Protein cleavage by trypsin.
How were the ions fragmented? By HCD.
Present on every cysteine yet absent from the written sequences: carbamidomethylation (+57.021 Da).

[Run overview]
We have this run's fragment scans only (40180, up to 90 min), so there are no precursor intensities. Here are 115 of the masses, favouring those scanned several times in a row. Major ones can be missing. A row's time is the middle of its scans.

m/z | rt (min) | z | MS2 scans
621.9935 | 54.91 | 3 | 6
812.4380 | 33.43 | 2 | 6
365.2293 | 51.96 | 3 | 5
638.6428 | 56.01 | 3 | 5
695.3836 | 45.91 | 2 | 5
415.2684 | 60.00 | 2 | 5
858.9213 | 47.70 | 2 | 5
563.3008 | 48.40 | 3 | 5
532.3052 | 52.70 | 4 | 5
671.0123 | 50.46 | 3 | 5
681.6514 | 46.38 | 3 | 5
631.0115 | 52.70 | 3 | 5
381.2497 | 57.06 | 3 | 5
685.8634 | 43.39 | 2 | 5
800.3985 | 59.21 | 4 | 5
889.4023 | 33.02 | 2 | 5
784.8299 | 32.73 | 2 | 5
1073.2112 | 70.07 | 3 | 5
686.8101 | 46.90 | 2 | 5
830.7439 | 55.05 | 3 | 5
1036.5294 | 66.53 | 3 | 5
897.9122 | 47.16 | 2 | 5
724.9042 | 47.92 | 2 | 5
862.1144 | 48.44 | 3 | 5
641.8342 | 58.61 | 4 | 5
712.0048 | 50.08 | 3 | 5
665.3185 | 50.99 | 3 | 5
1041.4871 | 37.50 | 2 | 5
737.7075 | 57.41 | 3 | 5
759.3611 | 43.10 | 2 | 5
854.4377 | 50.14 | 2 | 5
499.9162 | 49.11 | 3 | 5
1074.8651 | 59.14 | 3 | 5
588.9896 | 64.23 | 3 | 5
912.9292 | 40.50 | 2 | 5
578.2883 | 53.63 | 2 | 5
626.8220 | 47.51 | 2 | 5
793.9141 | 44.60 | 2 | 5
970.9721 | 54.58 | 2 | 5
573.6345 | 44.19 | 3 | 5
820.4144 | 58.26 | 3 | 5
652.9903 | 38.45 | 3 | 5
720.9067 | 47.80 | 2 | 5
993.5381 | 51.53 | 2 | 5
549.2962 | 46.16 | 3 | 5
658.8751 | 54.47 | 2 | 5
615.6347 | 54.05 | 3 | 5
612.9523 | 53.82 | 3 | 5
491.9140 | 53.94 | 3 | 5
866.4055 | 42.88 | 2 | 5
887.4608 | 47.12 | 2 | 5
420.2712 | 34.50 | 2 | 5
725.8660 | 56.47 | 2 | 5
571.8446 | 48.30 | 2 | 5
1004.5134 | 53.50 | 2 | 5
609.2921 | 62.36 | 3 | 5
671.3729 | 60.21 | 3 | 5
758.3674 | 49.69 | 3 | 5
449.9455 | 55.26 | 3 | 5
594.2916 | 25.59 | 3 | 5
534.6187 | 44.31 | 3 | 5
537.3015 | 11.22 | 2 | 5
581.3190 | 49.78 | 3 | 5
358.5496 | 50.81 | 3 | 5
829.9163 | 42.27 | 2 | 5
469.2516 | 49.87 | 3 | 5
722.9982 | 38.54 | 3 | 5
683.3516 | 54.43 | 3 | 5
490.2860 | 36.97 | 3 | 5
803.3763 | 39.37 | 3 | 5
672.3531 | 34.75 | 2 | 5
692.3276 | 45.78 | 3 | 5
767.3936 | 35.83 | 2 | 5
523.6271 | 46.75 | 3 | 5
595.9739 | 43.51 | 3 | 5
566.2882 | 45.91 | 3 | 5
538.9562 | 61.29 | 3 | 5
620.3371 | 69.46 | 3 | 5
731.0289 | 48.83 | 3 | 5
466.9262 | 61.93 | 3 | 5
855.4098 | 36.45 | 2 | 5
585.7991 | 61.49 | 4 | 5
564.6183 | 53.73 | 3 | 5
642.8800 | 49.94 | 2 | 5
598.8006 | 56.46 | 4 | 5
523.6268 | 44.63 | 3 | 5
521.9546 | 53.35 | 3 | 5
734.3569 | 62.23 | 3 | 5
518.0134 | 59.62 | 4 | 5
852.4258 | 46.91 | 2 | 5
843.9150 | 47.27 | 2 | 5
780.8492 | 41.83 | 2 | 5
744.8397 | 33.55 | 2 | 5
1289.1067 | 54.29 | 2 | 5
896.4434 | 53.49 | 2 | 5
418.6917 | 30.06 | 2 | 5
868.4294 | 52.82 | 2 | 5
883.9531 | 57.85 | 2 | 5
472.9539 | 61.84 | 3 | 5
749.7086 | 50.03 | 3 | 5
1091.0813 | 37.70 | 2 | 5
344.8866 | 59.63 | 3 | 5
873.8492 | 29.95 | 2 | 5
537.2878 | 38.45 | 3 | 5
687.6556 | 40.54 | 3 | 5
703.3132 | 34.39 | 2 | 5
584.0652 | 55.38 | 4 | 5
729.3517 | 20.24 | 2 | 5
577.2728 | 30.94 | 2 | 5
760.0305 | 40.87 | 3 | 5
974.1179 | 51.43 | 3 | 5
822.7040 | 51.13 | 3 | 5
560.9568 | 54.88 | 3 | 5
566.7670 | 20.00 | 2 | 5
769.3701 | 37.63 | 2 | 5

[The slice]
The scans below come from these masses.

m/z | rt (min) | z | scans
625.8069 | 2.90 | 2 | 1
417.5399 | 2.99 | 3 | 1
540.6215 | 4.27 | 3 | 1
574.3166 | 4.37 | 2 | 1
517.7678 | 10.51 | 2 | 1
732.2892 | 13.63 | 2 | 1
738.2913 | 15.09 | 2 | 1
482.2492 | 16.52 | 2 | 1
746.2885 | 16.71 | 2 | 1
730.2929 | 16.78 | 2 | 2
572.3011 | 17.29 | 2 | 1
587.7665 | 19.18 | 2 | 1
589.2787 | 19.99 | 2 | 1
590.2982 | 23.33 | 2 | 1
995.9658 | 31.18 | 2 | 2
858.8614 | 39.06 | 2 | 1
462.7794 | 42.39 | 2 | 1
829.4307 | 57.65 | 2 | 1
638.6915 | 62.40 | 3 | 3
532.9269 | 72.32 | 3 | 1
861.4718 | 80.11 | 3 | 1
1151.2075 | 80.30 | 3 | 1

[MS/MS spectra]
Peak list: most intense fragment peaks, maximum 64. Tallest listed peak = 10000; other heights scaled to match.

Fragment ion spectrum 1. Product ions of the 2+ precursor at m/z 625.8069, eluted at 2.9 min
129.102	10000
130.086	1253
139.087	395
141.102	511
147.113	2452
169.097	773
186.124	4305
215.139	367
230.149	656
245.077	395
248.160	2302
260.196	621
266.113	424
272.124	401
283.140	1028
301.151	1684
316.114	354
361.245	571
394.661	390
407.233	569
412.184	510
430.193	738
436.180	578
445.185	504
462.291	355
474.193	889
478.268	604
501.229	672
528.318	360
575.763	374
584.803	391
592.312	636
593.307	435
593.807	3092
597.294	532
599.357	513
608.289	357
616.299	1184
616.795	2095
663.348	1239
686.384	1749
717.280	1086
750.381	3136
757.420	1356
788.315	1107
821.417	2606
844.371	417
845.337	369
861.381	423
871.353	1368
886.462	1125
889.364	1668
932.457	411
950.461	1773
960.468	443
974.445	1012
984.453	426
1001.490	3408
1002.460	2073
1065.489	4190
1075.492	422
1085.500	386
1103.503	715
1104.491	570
Ion assignments: 147.113 is y1 +K; 260.196 is y2 +L; 407.233 is y3 +M[Oxidation]; 478.268 is y4 +A; 592.312 is y5 +N; 663.348 is y6 +A; 750.381 is y7 +S; 821.417 is y8 +A; 950.461 is y9 +E; 1065.489 is y10 +D; 597.294 is y11^2 +K; 186.124 is b2 +GK; 301.151 is b3 +D; 430.193 is b4 +E; 501.229 is b5 +A; 844.371 is b9; 1104.491 is b11 +M[Oxidation]L; 129.102 is y1-H2O; 130.086 is y1-NH3; 686.384 is y7-CH4SO; 757.420 is y8-CH4SO; 886.462 is y9-CH4SO; 932.457 is y9-H2O; 1001.490 is y10-CH4SO; 169.097 is b2-NH3; 283.140 is b3-H2O; 412.184 is b4-H2O; 593.807 is precursor-CH4SO^2; 616.795 is precursor-H2O^2; 245.077 is internal-DE; 316.114 is internal-DEA
Possible peptides:
#1 GKDEASANAM[Oxidation]LK (almost certain, 99%)

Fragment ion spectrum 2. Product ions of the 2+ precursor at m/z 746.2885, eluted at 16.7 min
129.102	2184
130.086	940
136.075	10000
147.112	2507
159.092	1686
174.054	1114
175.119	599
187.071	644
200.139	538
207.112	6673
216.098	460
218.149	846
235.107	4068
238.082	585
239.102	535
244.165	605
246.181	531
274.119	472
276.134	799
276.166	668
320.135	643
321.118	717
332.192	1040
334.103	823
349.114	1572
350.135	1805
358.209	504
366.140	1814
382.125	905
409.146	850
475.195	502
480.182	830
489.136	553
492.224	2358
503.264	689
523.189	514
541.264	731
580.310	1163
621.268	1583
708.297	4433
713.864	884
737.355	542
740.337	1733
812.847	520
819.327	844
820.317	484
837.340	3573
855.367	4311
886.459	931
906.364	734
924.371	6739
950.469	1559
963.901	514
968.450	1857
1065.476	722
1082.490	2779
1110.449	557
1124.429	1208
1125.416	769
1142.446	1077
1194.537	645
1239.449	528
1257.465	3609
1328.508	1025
Ion assignments: 147.112 is y1 +K; 218.149 is y2 +A; 332.192 is y3 +N; 492.224 is y4 +C; 621.268 is y5 +E; 708.297 is y6 +S; 837.340 is y7 +E; 924.371 is y8 +S; 1142.446 is y9 +W[Dioxidation]; 1257.465 is y10 +D; 1328.508 is y11 +A; 235.107 is b2 +YA; 350.135 is b3 +D; 129.102 is y1-H2O; 130.086 is y1-NH3; 200.139 is y2-H2O; 475.195 is y4-NH3; 819.327 is y7-H2O; 820.317 is y7-NH3; 906.364 is y8-H2O; 1124.429 is y9-H2O; 1125.416 is y9-NH3; 1239.449 is y10-H2O; 207.112 is a2; 187.071 is internal-AD; 334.103 is internal-DW[Dioxidation]; 136.075 is imm Y; 159.092 is imm W
Possible peptides:
#1 YADW[Dioxidation]SESECNAK (highly likely, 90%)

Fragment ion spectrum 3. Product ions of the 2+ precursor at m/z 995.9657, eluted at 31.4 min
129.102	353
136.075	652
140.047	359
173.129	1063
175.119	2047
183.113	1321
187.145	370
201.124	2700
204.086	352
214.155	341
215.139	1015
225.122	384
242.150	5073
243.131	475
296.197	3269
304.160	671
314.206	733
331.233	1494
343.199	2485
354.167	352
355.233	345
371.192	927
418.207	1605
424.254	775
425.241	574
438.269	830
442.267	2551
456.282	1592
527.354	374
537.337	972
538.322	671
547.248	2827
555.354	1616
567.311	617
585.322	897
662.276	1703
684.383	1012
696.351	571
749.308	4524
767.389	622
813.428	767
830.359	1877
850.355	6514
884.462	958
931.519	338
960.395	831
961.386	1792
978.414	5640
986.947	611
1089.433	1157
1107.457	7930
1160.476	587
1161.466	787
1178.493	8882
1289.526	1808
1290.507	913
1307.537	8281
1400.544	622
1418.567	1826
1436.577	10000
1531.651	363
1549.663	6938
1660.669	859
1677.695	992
Ion assignments: 175.119 is y1 +R; 304.160 is y2 +E; 418.207 is y3 +N; 547.248 is y4 +E; 662.276 is y5 +D; 749.308 is y6 +S; 850.355 is y7 +T; 978.414 is y8 +Q; 1107.457 is y9 +E; 1178.493 is y10 +A; 1307.537 is y11 +E; 1436.577 is y12 +E; 1549.663 is y13 +L; 201.124 is b2 +VT; 314.206 is b3 +L; 442.267 is b4 +Q; 555.354 is b5 +L; 813.428 is b7 +EE; 960.395 is y8-H2O; 961.386 is y8-NH3; 1160.476 is y10-H2O; 1161.466 is y10-NH3; 1289.526 is y11-H2O; 1290.507 is y11-NH3; 1418.567 is y12-H2O; 1531.651 is y13-H2O; 830.359 is y14-H2O^2; 183.113 is b2-H2O; 296.197 is b3-H2O; 424.254 is b4-H2O; 425.241 is b4-NH3; 537.337 is b5-H2O; 538.322 is b5-NH3; 173.129 is a2; 527.354 is a5; 187.145 is internal-TL-CO; 214.155 is internal-LQ-CO; 215.139 is internal-TL; 242.150 is internal-LQ; 343.199 is internal-TLQ; 355.233 is internal-LQL; 371.192 is internal-QLE; 456.282 is internal-TLQL
Possible peptides:
#1 VTLQLEEAEQTSDENER (almost certain, 99%)

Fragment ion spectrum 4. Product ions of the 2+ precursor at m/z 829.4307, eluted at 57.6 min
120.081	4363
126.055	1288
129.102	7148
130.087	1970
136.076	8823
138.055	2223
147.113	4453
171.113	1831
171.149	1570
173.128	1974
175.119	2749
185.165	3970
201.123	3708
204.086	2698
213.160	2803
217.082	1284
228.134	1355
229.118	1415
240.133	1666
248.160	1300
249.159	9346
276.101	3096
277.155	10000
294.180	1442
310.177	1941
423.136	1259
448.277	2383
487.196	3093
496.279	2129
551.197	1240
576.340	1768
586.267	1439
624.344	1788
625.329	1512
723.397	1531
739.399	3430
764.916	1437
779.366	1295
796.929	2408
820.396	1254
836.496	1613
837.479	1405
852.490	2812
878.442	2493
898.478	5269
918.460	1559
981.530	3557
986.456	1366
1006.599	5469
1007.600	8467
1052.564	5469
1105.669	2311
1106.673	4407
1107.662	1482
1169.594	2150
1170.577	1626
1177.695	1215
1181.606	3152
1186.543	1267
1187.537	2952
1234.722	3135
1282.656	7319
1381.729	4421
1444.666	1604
Ion assignments: 147.113 is y1 +K; 248.160 is y2 +T; 448.277 is y4 +SL; 576.340 is y5 +Q; 739.399 is y6 +Y; 852.490 is y7 +L; 981.530 is y8 +E; 1052.564 is y9 +A; 1181.606 is y10 +E; 1282.656 is y11 +T; 1381.729 is y12 +V; 277.155 is b2 +LY; 129.102 is y1-H2O; 130.087 is y1-NH3; 249.159 is a2; 136.076 is imm Y
Possible peptides:
#1 LYVTEAELYQSLTK (highly likely, 90%)

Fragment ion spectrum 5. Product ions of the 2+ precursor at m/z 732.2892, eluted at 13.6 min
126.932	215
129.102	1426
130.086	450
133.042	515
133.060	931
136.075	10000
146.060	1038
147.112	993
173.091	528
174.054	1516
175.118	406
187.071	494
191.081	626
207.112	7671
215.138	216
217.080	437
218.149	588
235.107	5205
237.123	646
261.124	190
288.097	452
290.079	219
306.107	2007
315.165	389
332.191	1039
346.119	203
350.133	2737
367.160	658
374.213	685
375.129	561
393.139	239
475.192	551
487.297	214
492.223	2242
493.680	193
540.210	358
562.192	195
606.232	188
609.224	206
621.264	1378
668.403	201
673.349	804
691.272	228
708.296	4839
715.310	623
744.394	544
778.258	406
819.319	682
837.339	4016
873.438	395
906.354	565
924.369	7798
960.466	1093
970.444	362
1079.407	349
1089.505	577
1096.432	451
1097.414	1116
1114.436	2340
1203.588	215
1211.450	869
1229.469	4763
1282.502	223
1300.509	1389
Relative to scan 2, the neutral mass is about 28.00 Da lighter. The peaks in common include that scan's y1, y2, y3, y4, y5, y6, y7 and y8. Moved by the same mass: that scan's y9 to 1114.436, y10 to 1229.469, y11 to 1300.509.
Ion assignments: 147.112 is y1 +K; 218.149 is y2 +A; 332.191 is y3 +N; 492.223 is y4 +C; 621.264 is y5 +E; 708.296 is y6 +S; 837.339 is y7 +E; 924.369 is y8 +S; 1114.436 is y9 +W[Trp->Kynurenin]; 1229.469 is y10 +D; 1300.509 is y11 +A; 235.107 is b2 +YA; 350.133 is b3 +D; 540.210 is b4 +W[Trp->Kynurenin]; 129.102 is y1-H2O; 130.086 is y1-NH3; 315.165 is y3-NH3; 475.192 is y4-NH3; 691.272 is y6-NH3; 906.354 is y8-H2O; 1096.432 is y9-H2O; 1097.414 is y9-NH3; 1211.450 is y10-H2O; 606.232 is y10-H2O^2; 1282.502 is y11-H2O; 609.224 is b5-H2O; 207.112 is a2; 187.071 is internal-AD; 217.080 is internal-SE; 290.079 is internal-EC; 306.107 is internal-DW[Trp->Kynurenin]; 346.119 is internal-CNA; 375.129 is internal-DW[Trp->Kynurenin]S-H2O; 393.139 is internal-DW[Trp->Kynurenin]S; 133.042 is imm C(cam); 136.075 is imm Y
Possible peptides:
#1 YADW[Trp->Kynurenin]SESECNAK (highly likely, 90%)

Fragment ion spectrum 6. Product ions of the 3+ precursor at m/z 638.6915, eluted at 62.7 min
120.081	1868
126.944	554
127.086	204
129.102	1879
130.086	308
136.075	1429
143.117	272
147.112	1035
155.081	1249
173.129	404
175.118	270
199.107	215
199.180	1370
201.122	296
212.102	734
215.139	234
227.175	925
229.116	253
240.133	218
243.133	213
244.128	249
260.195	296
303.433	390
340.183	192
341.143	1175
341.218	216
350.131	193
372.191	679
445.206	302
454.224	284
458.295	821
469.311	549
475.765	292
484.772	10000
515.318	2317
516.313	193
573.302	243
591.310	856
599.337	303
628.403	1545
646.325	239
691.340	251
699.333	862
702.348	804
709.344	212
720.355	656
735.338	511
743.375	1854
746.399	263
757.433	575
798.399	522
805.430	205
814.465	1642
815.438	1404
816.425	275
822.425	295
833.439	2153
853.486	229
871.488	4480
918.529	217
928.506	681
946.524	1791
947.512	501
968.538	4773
Ion assignments: 147.112 is y1 +K; 260.195 is y2 +L; 458.295 is y4 +PT; 515.318 is y5 +G; 628.403 is y6 +L; 757.433 is y7 +E; 814.465 is y8 +G; 871.488 is y9 +G; 968.538 is y10 +P; 484.772 is y10^2; 227.175 is b2 +IL; 599.337 is b5 +EKD; 746.399 is b6 +F; 833.439 is b7 +S; 946.524 is b8 +L; 129.102 is y1-H2O; 130.086 is y1-NH3; 475.765 is y10-H2O^2; 928.506 is b8-H2O; 199.180 is a2; 918.529 is a8; 127.086 is internal-PG-CO; 155.081 is internal-PG; 173.129 is internal-SL-CO; 199.107 is internal-PT; 201.122 is internal-SL; 212.102 is internal-PGG; 215.139 is internal-TL; 243.133 is internal-LE; 244.128 is internal-KD; 341.143 is internal-PGGE; 350.131 is internal-DFS; 120.081 is imm F
Possible peptides:
#1 ILEKDFSLPGGELGPTLK (almost certain, 99%)

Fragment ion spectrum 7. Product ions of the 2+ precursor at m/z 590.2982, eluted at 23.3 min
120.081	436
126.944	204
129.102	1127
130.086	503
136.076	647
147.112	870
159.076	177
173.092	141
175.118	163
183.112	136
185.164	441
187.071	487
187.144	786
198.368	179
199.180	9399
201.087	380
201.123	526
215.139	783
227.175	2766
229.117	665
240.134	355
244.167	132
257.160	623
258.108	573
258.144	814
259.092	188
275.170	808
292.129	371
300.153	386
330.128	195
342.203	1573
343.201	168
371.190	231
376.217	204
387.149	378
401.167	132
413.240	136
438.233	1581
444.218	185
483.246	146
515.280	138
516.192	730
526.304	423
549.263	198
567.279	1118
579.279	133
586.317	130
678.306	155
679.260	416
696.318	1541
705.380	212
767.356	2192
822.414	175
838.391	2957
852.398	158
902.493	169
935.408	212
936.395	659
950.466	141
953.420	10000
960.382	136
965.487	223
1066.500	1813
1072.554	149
Ion assignments: 147.112 is y1 +K; 275.170 is y2 +Q; 438.233 is y3 +Y; 567.279 is y4 +E; 696.318 is y5 +E; 767.356 is y6 +A; 838.391 is y7 +A; 953.420 is y8 +D; 1066.500 is y9 +L; 227.175 is b2 +LL; 342.203 is b3 +D; 413.240 is b4 +A; 129.102 is y1-H2O; 130.086 is y1-NH3; 257.160 is y2-H2O; 258.144 is y2-NH3; 549.263 is y4-H2O; 678.306 is y5-H2O; 935.408 is y8-H2O; 936.395 is y8-NH3; 199.180 is a2; 159.076 is internal-DA-CO; 173.092 is internal-AE-CO; 187.071 is internal-DA; 201.087 is internal-AE; 201.123 is internal-LD-CO; 229.117 is internal-LD; 258.108 is internal-DAA; 259.092 is internal-EE; 292.129 is internal-YQ; 300.153 is internal-LDA; 330.128 is internal-AEE; 371.190 is internal-LDAA; 387.149 is internal-DAAE; 401.167 is internal-AAEE; 136.076 is imm Y
Possible peptides:
#1 LLDAAEEYQK (almost certain, 99%)

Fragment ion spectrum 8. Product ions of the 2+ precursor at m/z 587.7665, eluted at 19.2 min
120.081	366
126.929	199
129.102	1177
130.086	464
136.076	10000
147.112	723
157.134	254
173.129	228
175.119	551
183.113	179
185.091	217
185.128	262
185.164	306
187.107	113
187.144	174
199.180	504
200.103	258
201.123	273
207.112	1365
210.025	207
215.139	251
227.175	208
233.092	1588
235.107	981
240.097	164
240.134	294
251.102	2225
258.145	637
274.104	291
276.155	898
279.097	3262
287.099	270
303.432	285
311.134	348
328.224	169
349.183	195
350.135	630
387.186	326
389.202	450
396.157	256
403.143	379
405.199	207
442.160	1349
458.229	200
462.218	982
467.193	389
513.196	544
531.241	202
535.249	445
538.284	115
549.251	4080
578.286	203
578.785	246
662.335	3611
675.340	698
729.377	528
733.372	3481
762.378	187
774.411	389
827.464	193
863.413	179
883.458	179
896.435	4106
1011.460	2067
Ion assignments: 147.112 is y1 +K; 276.155 is y2 +E; 405.199 is y3 +E; 462.218 is y4 +G; 549.251 is y5 +S; 662.335 is y6 +I; 733.372 is y7 +A; 896.435 is y8 +Y; 1011.460 is y9 +D; 279.097 is b2 +YD; 442.160 is b3 +Y; 513.196 is b4 +A; 129.102 is y1-H2O; 130.086 is y1-NH3; 258.145 is y2-H2O; 387.186 is y3-H2O; 531.241 is y5-H2O; 251.102 is a2; 157.134 is internal-AI-CO; 173.129 is internal-IS-CO; 183.113 is internal-IS-H2O; 185.128 is internal-AI; 201.123 is internal-IS; 207.112 is internal-YA-CO; 235.107 is internal-YA; 274.104 is internal-SGE; 350.135 is internal-DYA; 403.143 is internal-SGEE; 136.076 is imm Y
Possible peptides:
#1 YDYAISGEEK (almost certain, 99%)

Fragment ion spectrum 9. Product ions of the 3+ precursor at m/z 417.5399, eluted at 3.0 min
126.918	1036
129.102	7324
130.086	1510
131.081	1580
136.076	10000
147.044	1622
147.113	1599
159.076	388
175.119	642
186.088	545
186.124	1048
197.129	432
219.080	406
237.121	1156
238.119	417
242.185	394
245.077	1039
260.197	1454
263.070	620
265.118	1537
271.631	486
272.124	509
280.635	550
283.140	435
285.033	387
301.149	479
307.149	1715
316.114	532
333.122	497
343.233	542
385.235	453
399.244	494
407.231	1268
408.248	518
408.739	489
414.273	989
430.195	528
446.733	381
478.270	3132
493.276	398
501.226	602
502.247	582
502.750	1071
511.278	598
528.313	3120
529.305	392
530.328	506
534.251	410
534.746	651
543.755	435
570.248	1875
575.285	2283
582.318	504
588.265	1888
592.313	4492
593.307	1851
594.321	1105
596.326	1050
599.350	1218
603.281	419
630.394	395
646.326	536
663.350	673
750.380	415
Same neutral mass as scan 1, in a different charge state and at about the same time. Recurring here: scan 1's b5, y1, y2, y3, y4, y5, y6 and y7.
Ion assignments: 147.113 is y1 +K; 260.197 is y2 +L; 407.231 is y3 +M[Oxidation]; 478.270 is y4 +A; 592.313 is y5 +N; 663.350 is y6 +A; 750.380 is y7 +S; 186.124 is b2 +GK; 301.149 is b3 +D; 430.195 is b4 +E; 501.226 is b5 +A; 588.265 is b6 +S; 129.102 is y1-H2O; 130.086 is y1-NH3; 242.185 is y2-H2O; 343.233 is y3-CH4SO; 414.273 is y4-CH4SO; 528.313 is y5-CH4SO; 575.285 is y5-NH3; 599.350 is y6-CH4SO; 646.326 is y6-NH3; 283.140 is b3-H2O; 570.248 is b6-H2O; 316.114 is internal-DEA; 333.122 is internal-NAM[Oxidation]
Possible peptides:
#1 GKDEASANAM[Oxidation]LK (almost certain, 99%)

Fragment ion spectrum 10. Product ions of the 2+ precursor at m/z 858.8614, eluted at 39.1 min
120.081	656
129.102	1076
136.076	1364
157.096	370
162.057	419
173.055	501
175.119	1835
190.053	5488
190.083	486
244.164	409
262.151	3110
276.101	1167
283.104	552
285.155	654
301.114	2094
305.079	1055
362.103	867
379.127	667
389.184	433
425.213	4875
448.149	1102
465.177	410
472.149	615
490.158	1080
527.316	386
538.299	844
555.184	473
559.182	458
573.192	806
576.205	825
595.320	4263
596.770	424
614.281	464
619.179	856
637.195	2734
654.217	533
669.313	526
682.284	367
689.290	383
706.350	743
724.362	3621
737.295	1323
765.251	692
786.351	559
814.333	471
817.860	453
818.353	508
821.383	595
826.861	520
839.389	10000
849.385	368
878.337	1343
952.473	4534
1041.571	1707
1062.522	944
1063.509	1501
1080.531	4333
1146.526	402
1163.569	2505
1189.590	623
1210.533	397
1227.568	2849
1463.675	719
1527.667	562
Ion assignments: no ion series assigned
Possible peptides: unidentified

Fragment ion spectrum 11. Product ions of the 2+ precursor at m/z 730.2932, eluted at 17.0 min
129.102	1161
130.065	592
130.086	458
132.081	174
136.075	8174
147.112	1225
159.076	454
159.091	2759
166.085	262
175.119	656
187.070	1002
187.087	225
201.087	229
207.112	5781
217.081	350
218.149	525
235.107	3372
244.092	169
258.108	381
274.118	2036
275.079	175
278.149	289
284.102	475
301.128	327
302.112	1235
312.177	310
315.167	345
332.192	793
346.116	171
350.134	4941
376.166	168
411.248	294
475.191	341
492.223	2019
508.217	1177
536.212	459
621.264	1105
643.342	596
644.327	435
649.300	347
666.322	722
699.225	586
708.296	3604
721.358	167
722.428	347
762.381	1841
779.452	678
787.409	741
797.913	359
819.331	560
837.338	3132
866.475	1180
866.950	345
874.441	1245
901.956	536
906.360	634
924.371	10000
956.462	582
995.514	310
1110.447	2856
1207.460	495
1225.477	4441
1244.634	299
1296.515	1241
Relative to scan 5, this peptide measures about 3.99 Da lighter. Shared peaks include that scan's y1, y2, y3, y4, y5, y6, y7 and y8. Moved by the same mass: scan 5's b4 to 536.212, y9 to 1110.447, y10 to 1225.477, y11 to 1296.515.
Ion assignments: 147.112 is y1 +K; 218.149 is y2 +A; 332.192 is y3 +N; 492.223 is y4 +C; 621.264 is y5 +E; 708.296 is y6 +S; 837.338 is y7 +E; 924.371 is y8 +S; 1110.447 is y9 +W; 1225.477 is y10 +D; 1296.515 is y11 +A; 235.107 is b2 +YA; 350.134 is b3 +D; 536.212 is b4 +W; 129.102 is y1-H2O; 130.086 is y1-NH3; 315.167 is y3-NH3; 475.191 is y4-NH3; 819.331 is y7-H2O; 906.360 is y8-H2O; 1207.460 is y10-H2O; 207.112 is a2; 508.217 is a4; 159.076 is internal-AD-CO; 187.070 is internal-AD; 217.081 is internal-SE; 274.118 is internal-WS; 275.079 is internal-CN; 302.112 is internal-DW; 346.116 is internal-CNA; 136.075 is imm Y; 159.091 is imm W
Possible peptides:
#1 YADWSESECNAK (almost certain, 99%)

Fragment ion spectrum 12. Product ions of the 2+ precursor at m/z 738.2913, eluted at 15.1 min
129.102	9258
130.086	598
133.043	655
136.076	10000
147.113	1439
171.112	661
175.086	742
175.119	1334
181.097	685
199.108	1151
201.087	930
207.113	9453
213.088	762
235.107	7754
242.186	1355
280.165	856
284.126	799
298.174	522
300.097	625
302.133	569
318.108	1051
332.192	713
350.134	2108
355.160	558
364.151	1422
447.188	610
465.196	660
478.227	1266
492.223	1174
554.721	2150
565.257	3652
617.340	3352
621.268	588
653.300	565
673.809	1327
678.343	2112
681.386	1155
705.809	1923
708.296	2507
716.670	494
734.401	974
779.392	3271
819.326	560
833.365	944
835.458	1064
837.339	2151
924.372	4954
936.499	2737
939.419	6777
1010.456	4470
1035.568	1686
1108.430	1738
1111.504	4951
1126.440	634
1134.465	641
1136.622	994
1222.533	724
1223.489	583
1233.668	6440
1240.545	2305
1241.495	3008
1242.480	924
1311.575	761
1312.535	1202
Relative to scan 11, the neutral mass is about 16.00 Da heavier. Recurring here: that scan's b3, y1, y3, y4, y5, y6, y7 and y8. Shifted by that mass: scan 11's y9 to 1126.440.
Ion assignments: 147.113 is y1 +K; 332.192 is y3 +NA; 492.223 is y4 +C; 621.268 is y5 +E; 708.296 is y6 +S; 837.339 is y7 +E; 924.372 is y8 +S; 1126.440 is y9 +W[Oxidation]; 235.107 is b2 +YA; 350.134 is b3 +D; 129.102 is y1-H2O; 130.086 is y1-NH3; 819.326 is y7-H2O; 1108.430 is y9-H2O; 554.721 is y9-H2O^2; 207.113 is a2; 133.043 is imm C(cam); 136.076 is imm Y
Possible peptides:
#1 YADW[Oxidation]SESECNAK (highly likely, 90%)

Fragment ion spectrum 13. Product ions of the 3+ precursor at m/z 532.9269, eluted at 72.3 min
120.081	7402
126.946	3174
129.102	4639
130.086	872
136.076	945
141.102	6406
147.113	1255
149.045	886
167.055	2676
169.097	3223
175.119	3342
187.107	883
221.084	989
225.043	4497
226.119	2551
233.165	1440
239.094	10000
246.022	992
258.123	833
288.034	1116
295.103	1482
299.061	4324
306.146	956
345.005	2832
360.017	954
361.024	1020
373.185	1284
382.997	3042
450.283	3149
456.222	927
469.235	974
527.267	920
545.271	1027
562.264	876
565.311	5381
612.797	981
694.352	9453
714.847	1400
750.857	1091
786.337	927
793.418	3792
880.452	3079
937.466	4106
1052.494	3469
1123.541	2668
Ion assignments: 175.119 is y1 +R; 450.283 is y3 +FK; 565.311 is y4 +D; 694.352 is y5 +E; 793.418 is y6 +V; 880.452 is y7 +S; 937.466 is y8 +G; 469.235 is y8^2; 1052.494 is y9 +D; 1123.541 is y10 +A; 562.264 is y10^2; 612.797 is y11^2 +T; 714.847 is y13^2 +GF; 169.097 is b2 +PA; 226.119 is b3 +G; 373.185 is b4 +F; 545.271 is b6 +TA; 456.222 is b5-H2O; 527.267 is b6-H2O; 786.337 is b9-H2O; 141.102 is a2; 187.107 is internal-SV; 306.146 is internal-GFT; 120.081 is imm F
Possible peptides:
#1 PAGFTADGSVEDFKR (almost certain, 99%)

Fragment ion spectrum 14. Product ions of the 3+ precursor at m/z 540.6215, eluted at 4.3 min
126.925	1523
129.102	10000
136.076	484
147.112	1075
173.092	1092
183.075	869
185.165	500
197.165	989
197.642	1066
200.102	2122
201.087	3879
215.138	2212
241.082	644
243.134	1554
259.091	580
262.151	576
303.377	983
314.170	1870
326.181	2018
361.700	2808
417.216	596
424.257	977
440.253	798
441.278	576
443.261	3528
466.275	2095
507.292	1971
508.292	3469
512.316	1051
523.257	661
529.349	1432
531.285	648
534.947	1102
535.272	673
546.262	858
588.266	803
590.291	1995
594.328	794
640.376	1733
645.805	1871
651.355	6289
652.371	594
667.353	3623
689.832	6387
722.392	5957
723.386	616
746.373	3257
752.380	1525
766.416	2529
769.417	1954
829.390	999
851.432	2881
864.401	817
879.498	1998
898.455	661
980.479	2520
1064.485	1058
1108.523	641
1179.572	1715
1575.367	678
Ion assignments: 147.112 is y1 +K; 466.275 is y3 +YR; 594.328 is y4 +Q; 651.355 is y5 +G; 326.181 is y5^2; 722.392 is y6 +A; 361.700 is y6^2; 851.432 is y7 +E; 980.479 is y8 +E; 1108.523 is y9 +Q; 1179.572 is y10 +A; 590.291 is y10^2; 689.832 is y12^2 +AQ; 746.373 is y13^2 +L; 441.278 is b4; 512.316 is b5 +A; 640.376 is b6 +Q; 769.417 is b7 +E; 898.455 is b8 +E; 129.102 is y1-H2O; 417.216 is y7-H2O^2; 546.262 is y9-NH3^2; 645.805 is y11-NH3^2; 424.257 is b4-NH3; 752.380 is b7-NH3; 534.947 is precursor-NH3^3; 173.092 is internal-EA-CO; 183.075 is internal-EA-H2O; 200.102 is internal-AQ; 201.087 is internal-EA; 241.082 is internal-EE-H2O; 259.091 is internal-EE; 136.076 is imm Y
Possible peptides:
#1 KLAQAQEEAGQYRK (almost certain, 99%)

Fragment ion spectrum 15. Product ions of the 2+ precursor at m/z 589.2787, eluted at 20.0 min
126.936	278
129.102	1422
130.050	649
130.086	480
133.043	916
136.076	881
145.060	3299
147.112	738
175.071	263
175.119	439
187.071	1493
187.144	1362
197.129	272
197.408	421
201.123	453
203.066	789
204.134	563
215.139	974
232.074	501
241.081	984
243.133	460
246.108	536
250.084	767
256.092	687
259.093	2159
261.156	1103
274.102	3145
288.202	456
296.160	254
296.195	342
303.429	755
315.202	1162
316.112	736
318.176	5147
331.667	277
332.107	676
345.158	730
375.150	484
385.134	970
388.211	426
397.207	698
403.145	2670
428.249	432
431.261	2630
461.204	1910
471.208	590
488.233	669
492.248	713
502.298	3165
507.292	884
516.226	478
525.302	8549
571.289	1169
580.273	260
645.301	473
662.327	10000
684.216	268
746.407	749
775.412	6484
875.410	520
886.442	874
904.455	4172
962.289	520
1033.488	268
Ion assignments: 147.112 is y1 +K; 204.134 is y2 +G; 261.156 is y3 +G; 318.176 is y4 +G; 431.261 is y5 +L; 502.298 is y6 +A; 662.327 is y7 +C; 331.667 is y7^2; 775.412 is y8 +I; 388.211 is y8^2; 904.455 is y9 +E; 1033.488 is y10 +E; 145.060 is b2 +SG; 274.102 is b3 +E; 403.145 is b4 +E; 516.226 is b5 +I; 129.102 is y1-H2O; 130.086 is y1-NH3; 645.301 is y7-NH3; 886.442 is y9-H2O; 256.092 is b3-H2O; 385.134 is b4-H2O; 246.108 is a3; 375.150 is a4; 488.233 is a5; 580.273 is precursor-H2O^2; 187.071 is internal-GE; 215.139 is internal-EI-CO; 232.074 is internal-CA; 241.081 is internal-EE-H2O; 243.133 is internal-EI; 259.093 is internal-EE; 316.112 is internal-GEE; 345.158 is internal-ICA; 133.043 is imm C(cam)
Possible peptides:
#1 SGEEICALGGGK (almost certain, 99%)

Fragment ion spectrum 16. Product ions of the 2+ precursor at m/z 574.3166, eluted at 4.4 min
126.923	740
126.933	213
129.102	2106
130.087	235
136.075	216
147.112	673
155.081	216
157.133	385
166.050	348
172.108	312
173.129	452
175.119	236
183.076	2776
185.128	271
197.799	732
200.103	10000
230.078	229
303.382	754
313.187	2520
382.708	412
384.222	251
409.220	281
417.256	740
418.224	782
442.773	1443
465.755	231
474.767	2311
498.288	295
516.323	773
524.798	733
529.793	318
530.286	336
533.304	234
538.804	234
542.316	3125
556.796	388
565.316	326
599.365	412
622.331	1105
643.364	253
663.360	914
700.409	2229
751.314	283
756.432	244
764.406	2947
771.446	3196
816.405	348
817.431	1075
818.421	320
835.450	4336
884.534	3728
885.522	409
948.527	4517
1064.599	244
Ion assignments: 147.112 is y1 +K; 417.256 is y3 +NR; 516.323 is y4 +V; 663.360 is y5 +M[Oxidation]; 764.406 is y6 +T; 382.708 is y6^2; 835.450 is y7 +A; 418.224 is y7^2; 948.527 is y8 +L; 474.767 is y8^2; 200.103 is b2 +AQ; 313.187 is b3 +L; 384.222 is b4 +A; 129.102 is y1-H2O; 130.087 is y1-NH3; 599.365 is y5-CH4SO; 700.409 is y6-CH4SO; 771.446 is y7-CH4SO; 817.431 is y7-H2O; 818.421 is y7-NH3; 409.220 is y7-H2O^2; 884.534 is y8-CH4SO; 529.793 is y9-H2O^2; 530.286 is y9-NH3^2; 183.076 is b2-NH3; 172.108 is a2; 542.316 is precursor-CH4SO^2; 565.316 is precursor-H2O^2; 157.133 is internal-LA-CO; 185.128 is internal-LA
Possible peptides:
#1 AQLATM[Oxidation]VNRK (almost certain, 99%)

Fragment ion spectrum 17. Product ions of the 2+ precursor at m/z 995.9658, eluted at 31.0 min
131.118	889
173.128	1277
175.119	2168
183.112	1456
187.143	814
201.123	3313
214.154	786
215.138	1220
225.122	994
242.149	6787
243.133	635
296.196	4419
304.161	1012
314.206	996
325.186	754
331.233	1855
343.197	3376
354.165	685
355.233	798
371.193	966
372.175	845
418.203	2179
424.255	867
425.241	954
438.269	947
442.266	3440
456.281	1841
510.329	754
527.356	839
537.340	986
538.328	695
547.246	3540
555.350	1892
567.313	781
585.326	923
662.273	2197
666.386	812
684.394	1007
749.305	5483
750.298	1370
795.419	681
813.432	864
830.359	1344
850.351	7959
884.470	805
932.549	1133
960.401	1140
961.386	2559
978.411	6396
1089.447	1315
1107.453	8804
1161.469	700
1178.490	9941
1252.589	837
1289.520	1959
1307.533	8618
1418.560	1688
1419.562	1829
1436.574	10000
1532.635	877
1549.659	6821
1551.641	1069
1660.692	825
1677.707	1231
Same precursor as scan 3 and at about the same time. Shared peaks include that scan's y6, y7, y8, y9, y10, y11, y12 and y13.
Ion assignments: 175.119 is y1 +R; 304.161 is y2 +E; 418.203 is y3 +N; 547.246 is y4 +E; 662.273 is y5 +D; 749.305 is y6 +S; 850.351 is y7 +T; 978.411 is y8 +Q; 1107.453 is y9 +E; 1178.490 is y10 +A; 1307.533 is y11 +E; 1436.574 is y12 +E; 1549.659 is y13 +L; 1677.707 is y14 +Q; 201.123 is b2 +VT; 314.206 is b3 +L; 442.266 is b4 +Q; 555.350 is b5 +L; 684.394 is b6 +E; 813.432 is b7 +E; 884.470 is b8 +A; 960.401 is y8-H2O; 961.386 is y8-NH3; 1089.447 is y9-H2O; 1161.469 is y10-NH3; 1289.520 is y11-H2O; 1418.560 is y12-H2O; 1532.635 is y13-NH3; 1660.692 is y14-NH3; 830.359 is y14-H2O^2; 183.112 is b2-H2O; 296.196 is b3-H2O; 424.255 is b4-H2O; 425.241 is b4-NH3; 537.340 is b5-H2O; 666.386 is b6-H2O; 795.419 is b7-H2O; 173.128 is a2; 527.356 is a5; 187.143 is internal-TL-CO; 214.154 is internal-LQ-CO; 215.138 is internal-TL; 225.122 is internal-LE-H2O; 242.149 is internal-LQ; 243.133 is internal-LE; 325.186 is internal-TLQ-H2O; 343.197 is internal-TLQ; 354.165 is internal-LEE-H2O; 355.233 is internal-LQL; 371.193 is internal-QLE; 372.175 is internal-LEE; 456.281 is internal-TLQL; 1419.562 is y12-H2O M+1
Possible peptides:
#1 VTLQLEEAEQTSDENER (almost certain, 99%)

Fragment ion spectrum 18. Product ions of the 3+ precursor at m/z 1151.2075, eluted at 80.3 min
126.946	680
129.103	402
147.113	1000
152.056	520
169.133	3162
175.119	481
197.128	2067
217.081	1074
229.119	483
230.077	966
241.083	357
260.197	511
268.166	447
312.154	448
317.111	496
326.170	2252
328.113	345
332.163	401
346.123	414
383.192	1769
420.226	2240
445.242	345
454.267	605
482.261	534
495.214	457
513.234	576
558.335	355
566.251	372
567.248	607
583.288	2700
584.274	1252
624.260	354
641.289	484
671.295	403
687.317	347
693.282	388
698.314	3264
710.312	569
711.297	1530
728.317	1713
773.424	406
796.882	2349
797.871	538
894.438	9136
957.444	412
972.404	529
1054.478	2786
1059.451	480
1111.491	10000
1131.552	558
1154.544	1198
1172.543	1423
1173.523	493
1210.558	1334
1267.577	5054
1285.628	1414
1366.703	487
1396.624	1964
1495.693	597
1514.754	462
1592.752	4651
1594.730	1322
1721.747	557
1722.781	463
Ion assignments: 147.113 is y1 +K; 260.197 is y2 +L; 420.226 is y3 +C; 583.288 is y4 +Y; 698.314 is y5 +D; 894.438 is y7 +PV; 1054.478 is y8 +C; 1111.491 is y9 +G; 1210.558 is y10 +V; 1267.577 is y11 +G; 1396.624 is y12 +E; 1495.693 is y13 +V; 1592.752 is y14 +P; 796.882 is y14^2; 230.077 is b2 +DN; 317.111 is b3 +S; 513.234 is b5 +PV; 584.274 is b6 +A; 641.289 is b7 +G; 728.317 is b8 +S; 1172.543 is b12; 1285.628 is b13 +L; 129.103 is y1-H2O; 495.214 is b5-H2O; 566.251 is b6-H2O; 567.248 is b6-NH3; 624.260 is b7-NH3; 710.312 is b8-H2O; 711.297 is b8-NH3; 1154.544 is b12-H2O; 1366.703 is b14-H2O; 169.133 is internal-PV-CO; 197.128 is internal-PV; 217.081 is internal-ES; 229.119 is internal-VE; 268.166 is internal-PVA; 312.154 is internal-PVD; 326.170 is internal-EPV; 328.113 is internal-ESE-H2O; 332.163 is internal-SPF; 346.123 is internal-ESE; 383.192 is internal-PVEG; 445.242 is internal-PFSI; 482.261 is internal-PVEGV
Possible peptides:
#1 DNSPVAGSPFSILVESEEPVEGVGCPVDYCLK selected as M+1 (almost certain, 99%)

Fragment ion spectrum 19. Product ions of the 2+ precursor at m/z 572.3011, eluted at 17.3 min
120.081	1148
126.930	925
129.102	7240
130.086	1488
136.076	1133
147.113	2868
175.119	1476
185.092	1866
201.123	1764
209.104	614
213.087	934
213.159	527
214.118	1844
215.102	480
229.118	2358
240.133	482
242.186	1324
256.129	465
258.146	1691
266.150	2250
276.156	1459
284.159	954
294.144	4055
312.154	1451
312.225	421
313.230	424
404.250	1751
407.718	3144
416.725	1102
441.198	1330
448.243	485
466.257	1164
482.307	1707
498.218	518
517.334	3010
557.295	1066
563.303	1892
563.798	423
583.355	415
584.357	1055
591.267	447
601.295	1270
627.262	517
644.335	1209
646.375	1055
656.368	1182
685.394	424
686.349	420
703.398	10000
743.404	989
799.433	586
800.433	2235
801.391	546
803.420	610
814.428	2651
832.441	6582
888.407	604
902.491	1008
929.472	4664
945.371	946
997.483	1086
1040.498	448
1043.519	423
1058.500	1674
Ion assignments: 147.113 is y1 +K; 276.156 is y2 +E; 404.250 is y3 +K; 517.334 is y4 +L; 646.375 is y5 +E; 703.398 is y6 +G; 832.441 is y7 +E; 416.725 is y7^2; 466.257 is y8^2 +V; 213.087 is b2 +[Gln->pyro-Glu]-QT; 312.154 is b3 +V; 441.198 is b4 +E; 498.218 is b5 +G; 627.262 is b6 +E; 997.483 is b9 +LKE; 129.102 is y1-H2O; 130.086 is y1-NH3; 258.146 is y2-H2O; 685.394 is y6-H2O; 814.428 is y7-H2O; 407.718 is y7-H2O^2; 294.144 is b3-H2O; 185.092 is a2; 284.159 is a3; 201.123 is internal-TV; 229.118 is internal-VE; 242.186 is internal-LK
Possible peptides:
#1 [Gln->pyro-Glu]-QTVEGELKEK (almost certain, 99%)

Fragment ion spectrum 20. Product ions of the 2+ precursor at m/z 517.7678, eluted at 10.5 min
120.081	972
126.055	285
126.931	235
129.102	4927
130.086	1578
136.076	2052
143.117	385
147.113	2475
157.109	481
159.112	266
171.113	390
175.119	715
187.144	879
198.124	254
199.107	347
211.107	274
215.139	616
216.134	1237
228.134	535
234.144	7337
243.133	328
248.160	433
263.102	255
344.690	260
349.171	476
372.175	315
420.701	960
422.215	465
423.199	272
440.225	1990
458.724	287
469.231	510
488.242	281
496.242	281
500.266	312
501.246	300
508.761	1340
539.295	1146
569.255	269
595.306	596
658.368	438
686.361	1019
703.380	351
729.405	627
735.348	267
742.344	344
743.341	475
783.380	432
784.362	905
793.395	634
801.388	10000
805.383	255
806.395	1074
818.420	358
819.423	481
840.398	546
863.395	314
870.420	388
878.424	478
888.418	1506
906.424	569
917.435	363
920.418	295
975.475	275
Ion assignments: 147.113 is y1 +K; 234.144 is y2 +S; 349.171 is y3 +D; 496.242 is y4 +F; 595.306 is y5 +V; 878.424 is y8 +PAD; 440.225 is b4; 539.295 is b5 +V; 686.361 is b6 +F; 801.388 is b7 +D; 888.418 is b8 +S; 129.102 is y1-H2O; 130.086 is y1-NH3; 216.134 is y2-H2O; 422.215 is b4-H2O; 423.199 is b4-NH3; 783.380 is b7-H2O; 784.362 is b7-NH3; 658.368 is a6; 508.761 is precursor-H2O^2; 263.102 is internal-FD; 120.081 is imm F
Possible peptides:
#1 RPADVFDSK (almost certain, 99%)

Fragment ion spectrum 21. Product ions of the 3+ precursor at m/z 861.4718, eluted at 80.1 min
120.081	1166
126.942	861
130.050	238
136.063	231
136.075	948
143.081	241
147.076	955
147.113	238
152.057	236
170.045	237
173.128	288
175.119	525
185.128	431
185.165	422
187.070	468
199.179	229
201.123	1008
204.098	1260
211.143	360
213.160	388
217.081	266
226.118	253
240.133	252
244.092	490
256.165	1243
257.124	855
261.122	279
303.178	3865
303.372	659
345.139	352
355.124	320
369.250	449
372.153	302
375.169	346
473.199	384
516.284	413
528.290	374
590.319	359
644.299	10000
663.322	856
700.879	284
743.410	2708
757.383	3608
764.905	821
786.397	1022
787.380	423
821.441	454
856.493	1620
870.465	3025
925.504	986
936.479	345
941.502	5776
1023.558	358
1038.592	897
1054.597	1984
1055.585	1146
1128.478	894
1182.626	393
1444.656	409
Ion assignments: 175.119 is y1 +R; 303.178 is y2 +Q; 644.299 is y5 +PED; 757.383 is y6 +L; 870.465 is y7 +L; 941.502 is y8 +A; 143.081 is b2 +AA; 256.165 is b3 +L; 369.250 is b4 +I; 516.284 is b5 +M[Oxidation]; 743.410 is b7 +QV; 856.493 is b8 +L; 1038.592 is b10-H2O; 173.128 is internal-LS-CO; 185.128 is internal-AL; 185.165 is internal-VL-CO; 201.123 is internal-LS; 211.143 is internal-LP; 213.160 is internal-VL; 217.081 is internal-TD; 244.092 is internal-DQ; 257.124 is internal-QQ; 345.139 is internal-TDQ; 372.153 is internal-DQQ; 375.169 is internal-M[Oxidation]QV; 473.199 is internal-TDQQ
Possible peptides:
#1 AALIM[Oxidation]QVLSLTDQQIALLPEDQR (highly likely, 90%)

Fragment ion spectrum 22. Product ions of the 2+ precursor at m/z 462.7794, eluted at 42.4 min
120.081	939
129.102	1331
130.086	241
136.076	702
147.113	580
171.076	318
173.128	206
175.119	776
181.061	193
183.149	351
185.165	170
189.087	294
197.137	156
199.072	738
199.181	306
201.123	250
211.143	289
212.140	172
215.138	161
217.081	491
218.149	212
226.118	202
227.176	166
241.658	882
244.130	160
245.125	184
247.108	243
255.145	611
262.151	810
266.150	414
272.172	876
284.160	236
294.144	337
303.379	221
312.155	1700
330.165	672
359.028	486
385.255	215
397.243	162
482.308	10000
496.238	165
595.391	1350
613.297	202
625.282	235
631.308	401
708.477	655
Ion assignments: 175.119 is y1 +R; 272.172 is y2 +P; 385.255 is y3 +L; 482.308 is y4 +P; 241.658 is y4^2; 595.391 is y5 +L; 708.477 is y6 +L; 217.081 is b2 +ES; 330.165 is b3 +L; 255.145 is y2-NH3; 199.072 is b2-H2O; 312.155 is b3-H2O; 189.087 is a2; 173.128 is internal-SL-CO; 183.149 is internal-LP-CO; 199.181 is internal-LL-CO; 201.123 is internal-SL; 211.143 is internal-LP; 227.176 is internal-LL
Possible peptides:
#1 ESLLPLPR (almost certain, 99%)

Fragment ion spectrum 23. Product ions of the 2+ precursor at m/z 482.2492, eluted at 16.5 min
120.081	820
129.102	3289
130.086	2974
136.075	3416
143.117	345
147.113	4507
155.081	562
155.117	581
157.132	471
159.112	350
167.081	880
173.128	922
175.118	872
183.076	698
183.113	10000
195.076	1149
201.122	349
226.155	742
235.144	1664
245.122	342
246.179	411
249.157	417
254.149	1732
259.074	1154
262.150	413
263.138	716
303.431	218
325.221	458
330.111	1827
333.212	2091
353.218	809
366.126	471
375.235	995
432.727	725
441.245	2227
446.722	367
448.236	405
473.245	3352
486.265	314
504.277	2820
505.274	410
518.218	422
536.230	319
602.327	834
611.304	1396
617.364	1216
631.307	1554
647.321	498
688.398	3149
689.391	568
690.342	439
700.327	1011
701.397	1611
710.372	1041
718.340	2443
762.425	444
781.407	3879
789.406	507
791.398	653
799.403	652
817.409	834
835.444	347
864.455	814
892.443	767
Ion assignments: 175.118 is y1 +R; 262.150 is y2 +S; 375.235 is y3 +L; 504.277 is y4 +E; 617.364 is y5 +I; 688.398 is y6 +A; 835.444 is y7 +M[Oxidation]; 245.122 is y2-NH3; 486.265 is y4-H2O; 817.409 is y7-H2O; 259.074 is b2-NH3; 330.111 is b3-NH3; 473.245 is precursor-H2O^2
Possible peptides:
#1 QM[Oxidation]AIELSR (almost certain, 99%)

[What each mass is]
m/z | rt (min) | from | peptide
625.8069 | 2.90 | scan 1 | GKDEASANAM[Oxidation]LK
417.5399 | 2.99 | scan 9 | GKDEASANAM[Oxidation]LK
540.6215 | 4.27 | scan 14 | KLAQAQEEAGQYRK
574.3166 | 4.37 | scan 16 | AQLATM[Oxidation]VNRK
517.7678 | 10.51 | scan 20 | RPADVFDSK
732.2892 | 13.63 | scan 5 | YADW[Trp->Kynurenin]SESECNAK
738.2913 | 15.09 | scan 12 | YADW[Oxidation]SESECNAK
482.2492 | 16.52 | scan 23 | QM[Oxidation]AIELSR
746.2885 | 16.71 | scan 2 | YADW[Dioxidation]SESECNAK
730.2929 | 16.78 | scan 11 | YADWSESECNAK
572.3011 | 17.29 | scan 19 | [Gln->pyro-Glu]-QTVEGELKEK
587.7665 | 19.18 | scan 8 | YDYAISGEEK
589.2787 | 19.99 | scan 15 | SGEEICALGGGK
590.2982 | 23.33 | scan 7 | LLDAAEEYQK
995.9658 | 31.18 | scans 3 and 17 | VTLQLEEAEQTSDENER
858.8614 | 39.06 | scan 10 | unknown
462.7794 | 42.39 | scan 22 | ESLLPLPR
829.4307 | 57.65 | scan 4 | LYVTEAELYQSLTK
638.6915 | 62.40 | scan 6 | ILEKDFSLPGGELGPTLK
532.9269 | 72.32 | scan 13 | PAGFTADGSVEDFKR
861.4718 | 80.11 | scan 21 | AALIM[Oxidation]QVLSLTDQQIALLPEDQR
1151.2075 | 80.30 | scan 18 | DNSPVAGSPFSILVESEEPVEGVGCPVDYCLK selected as M+1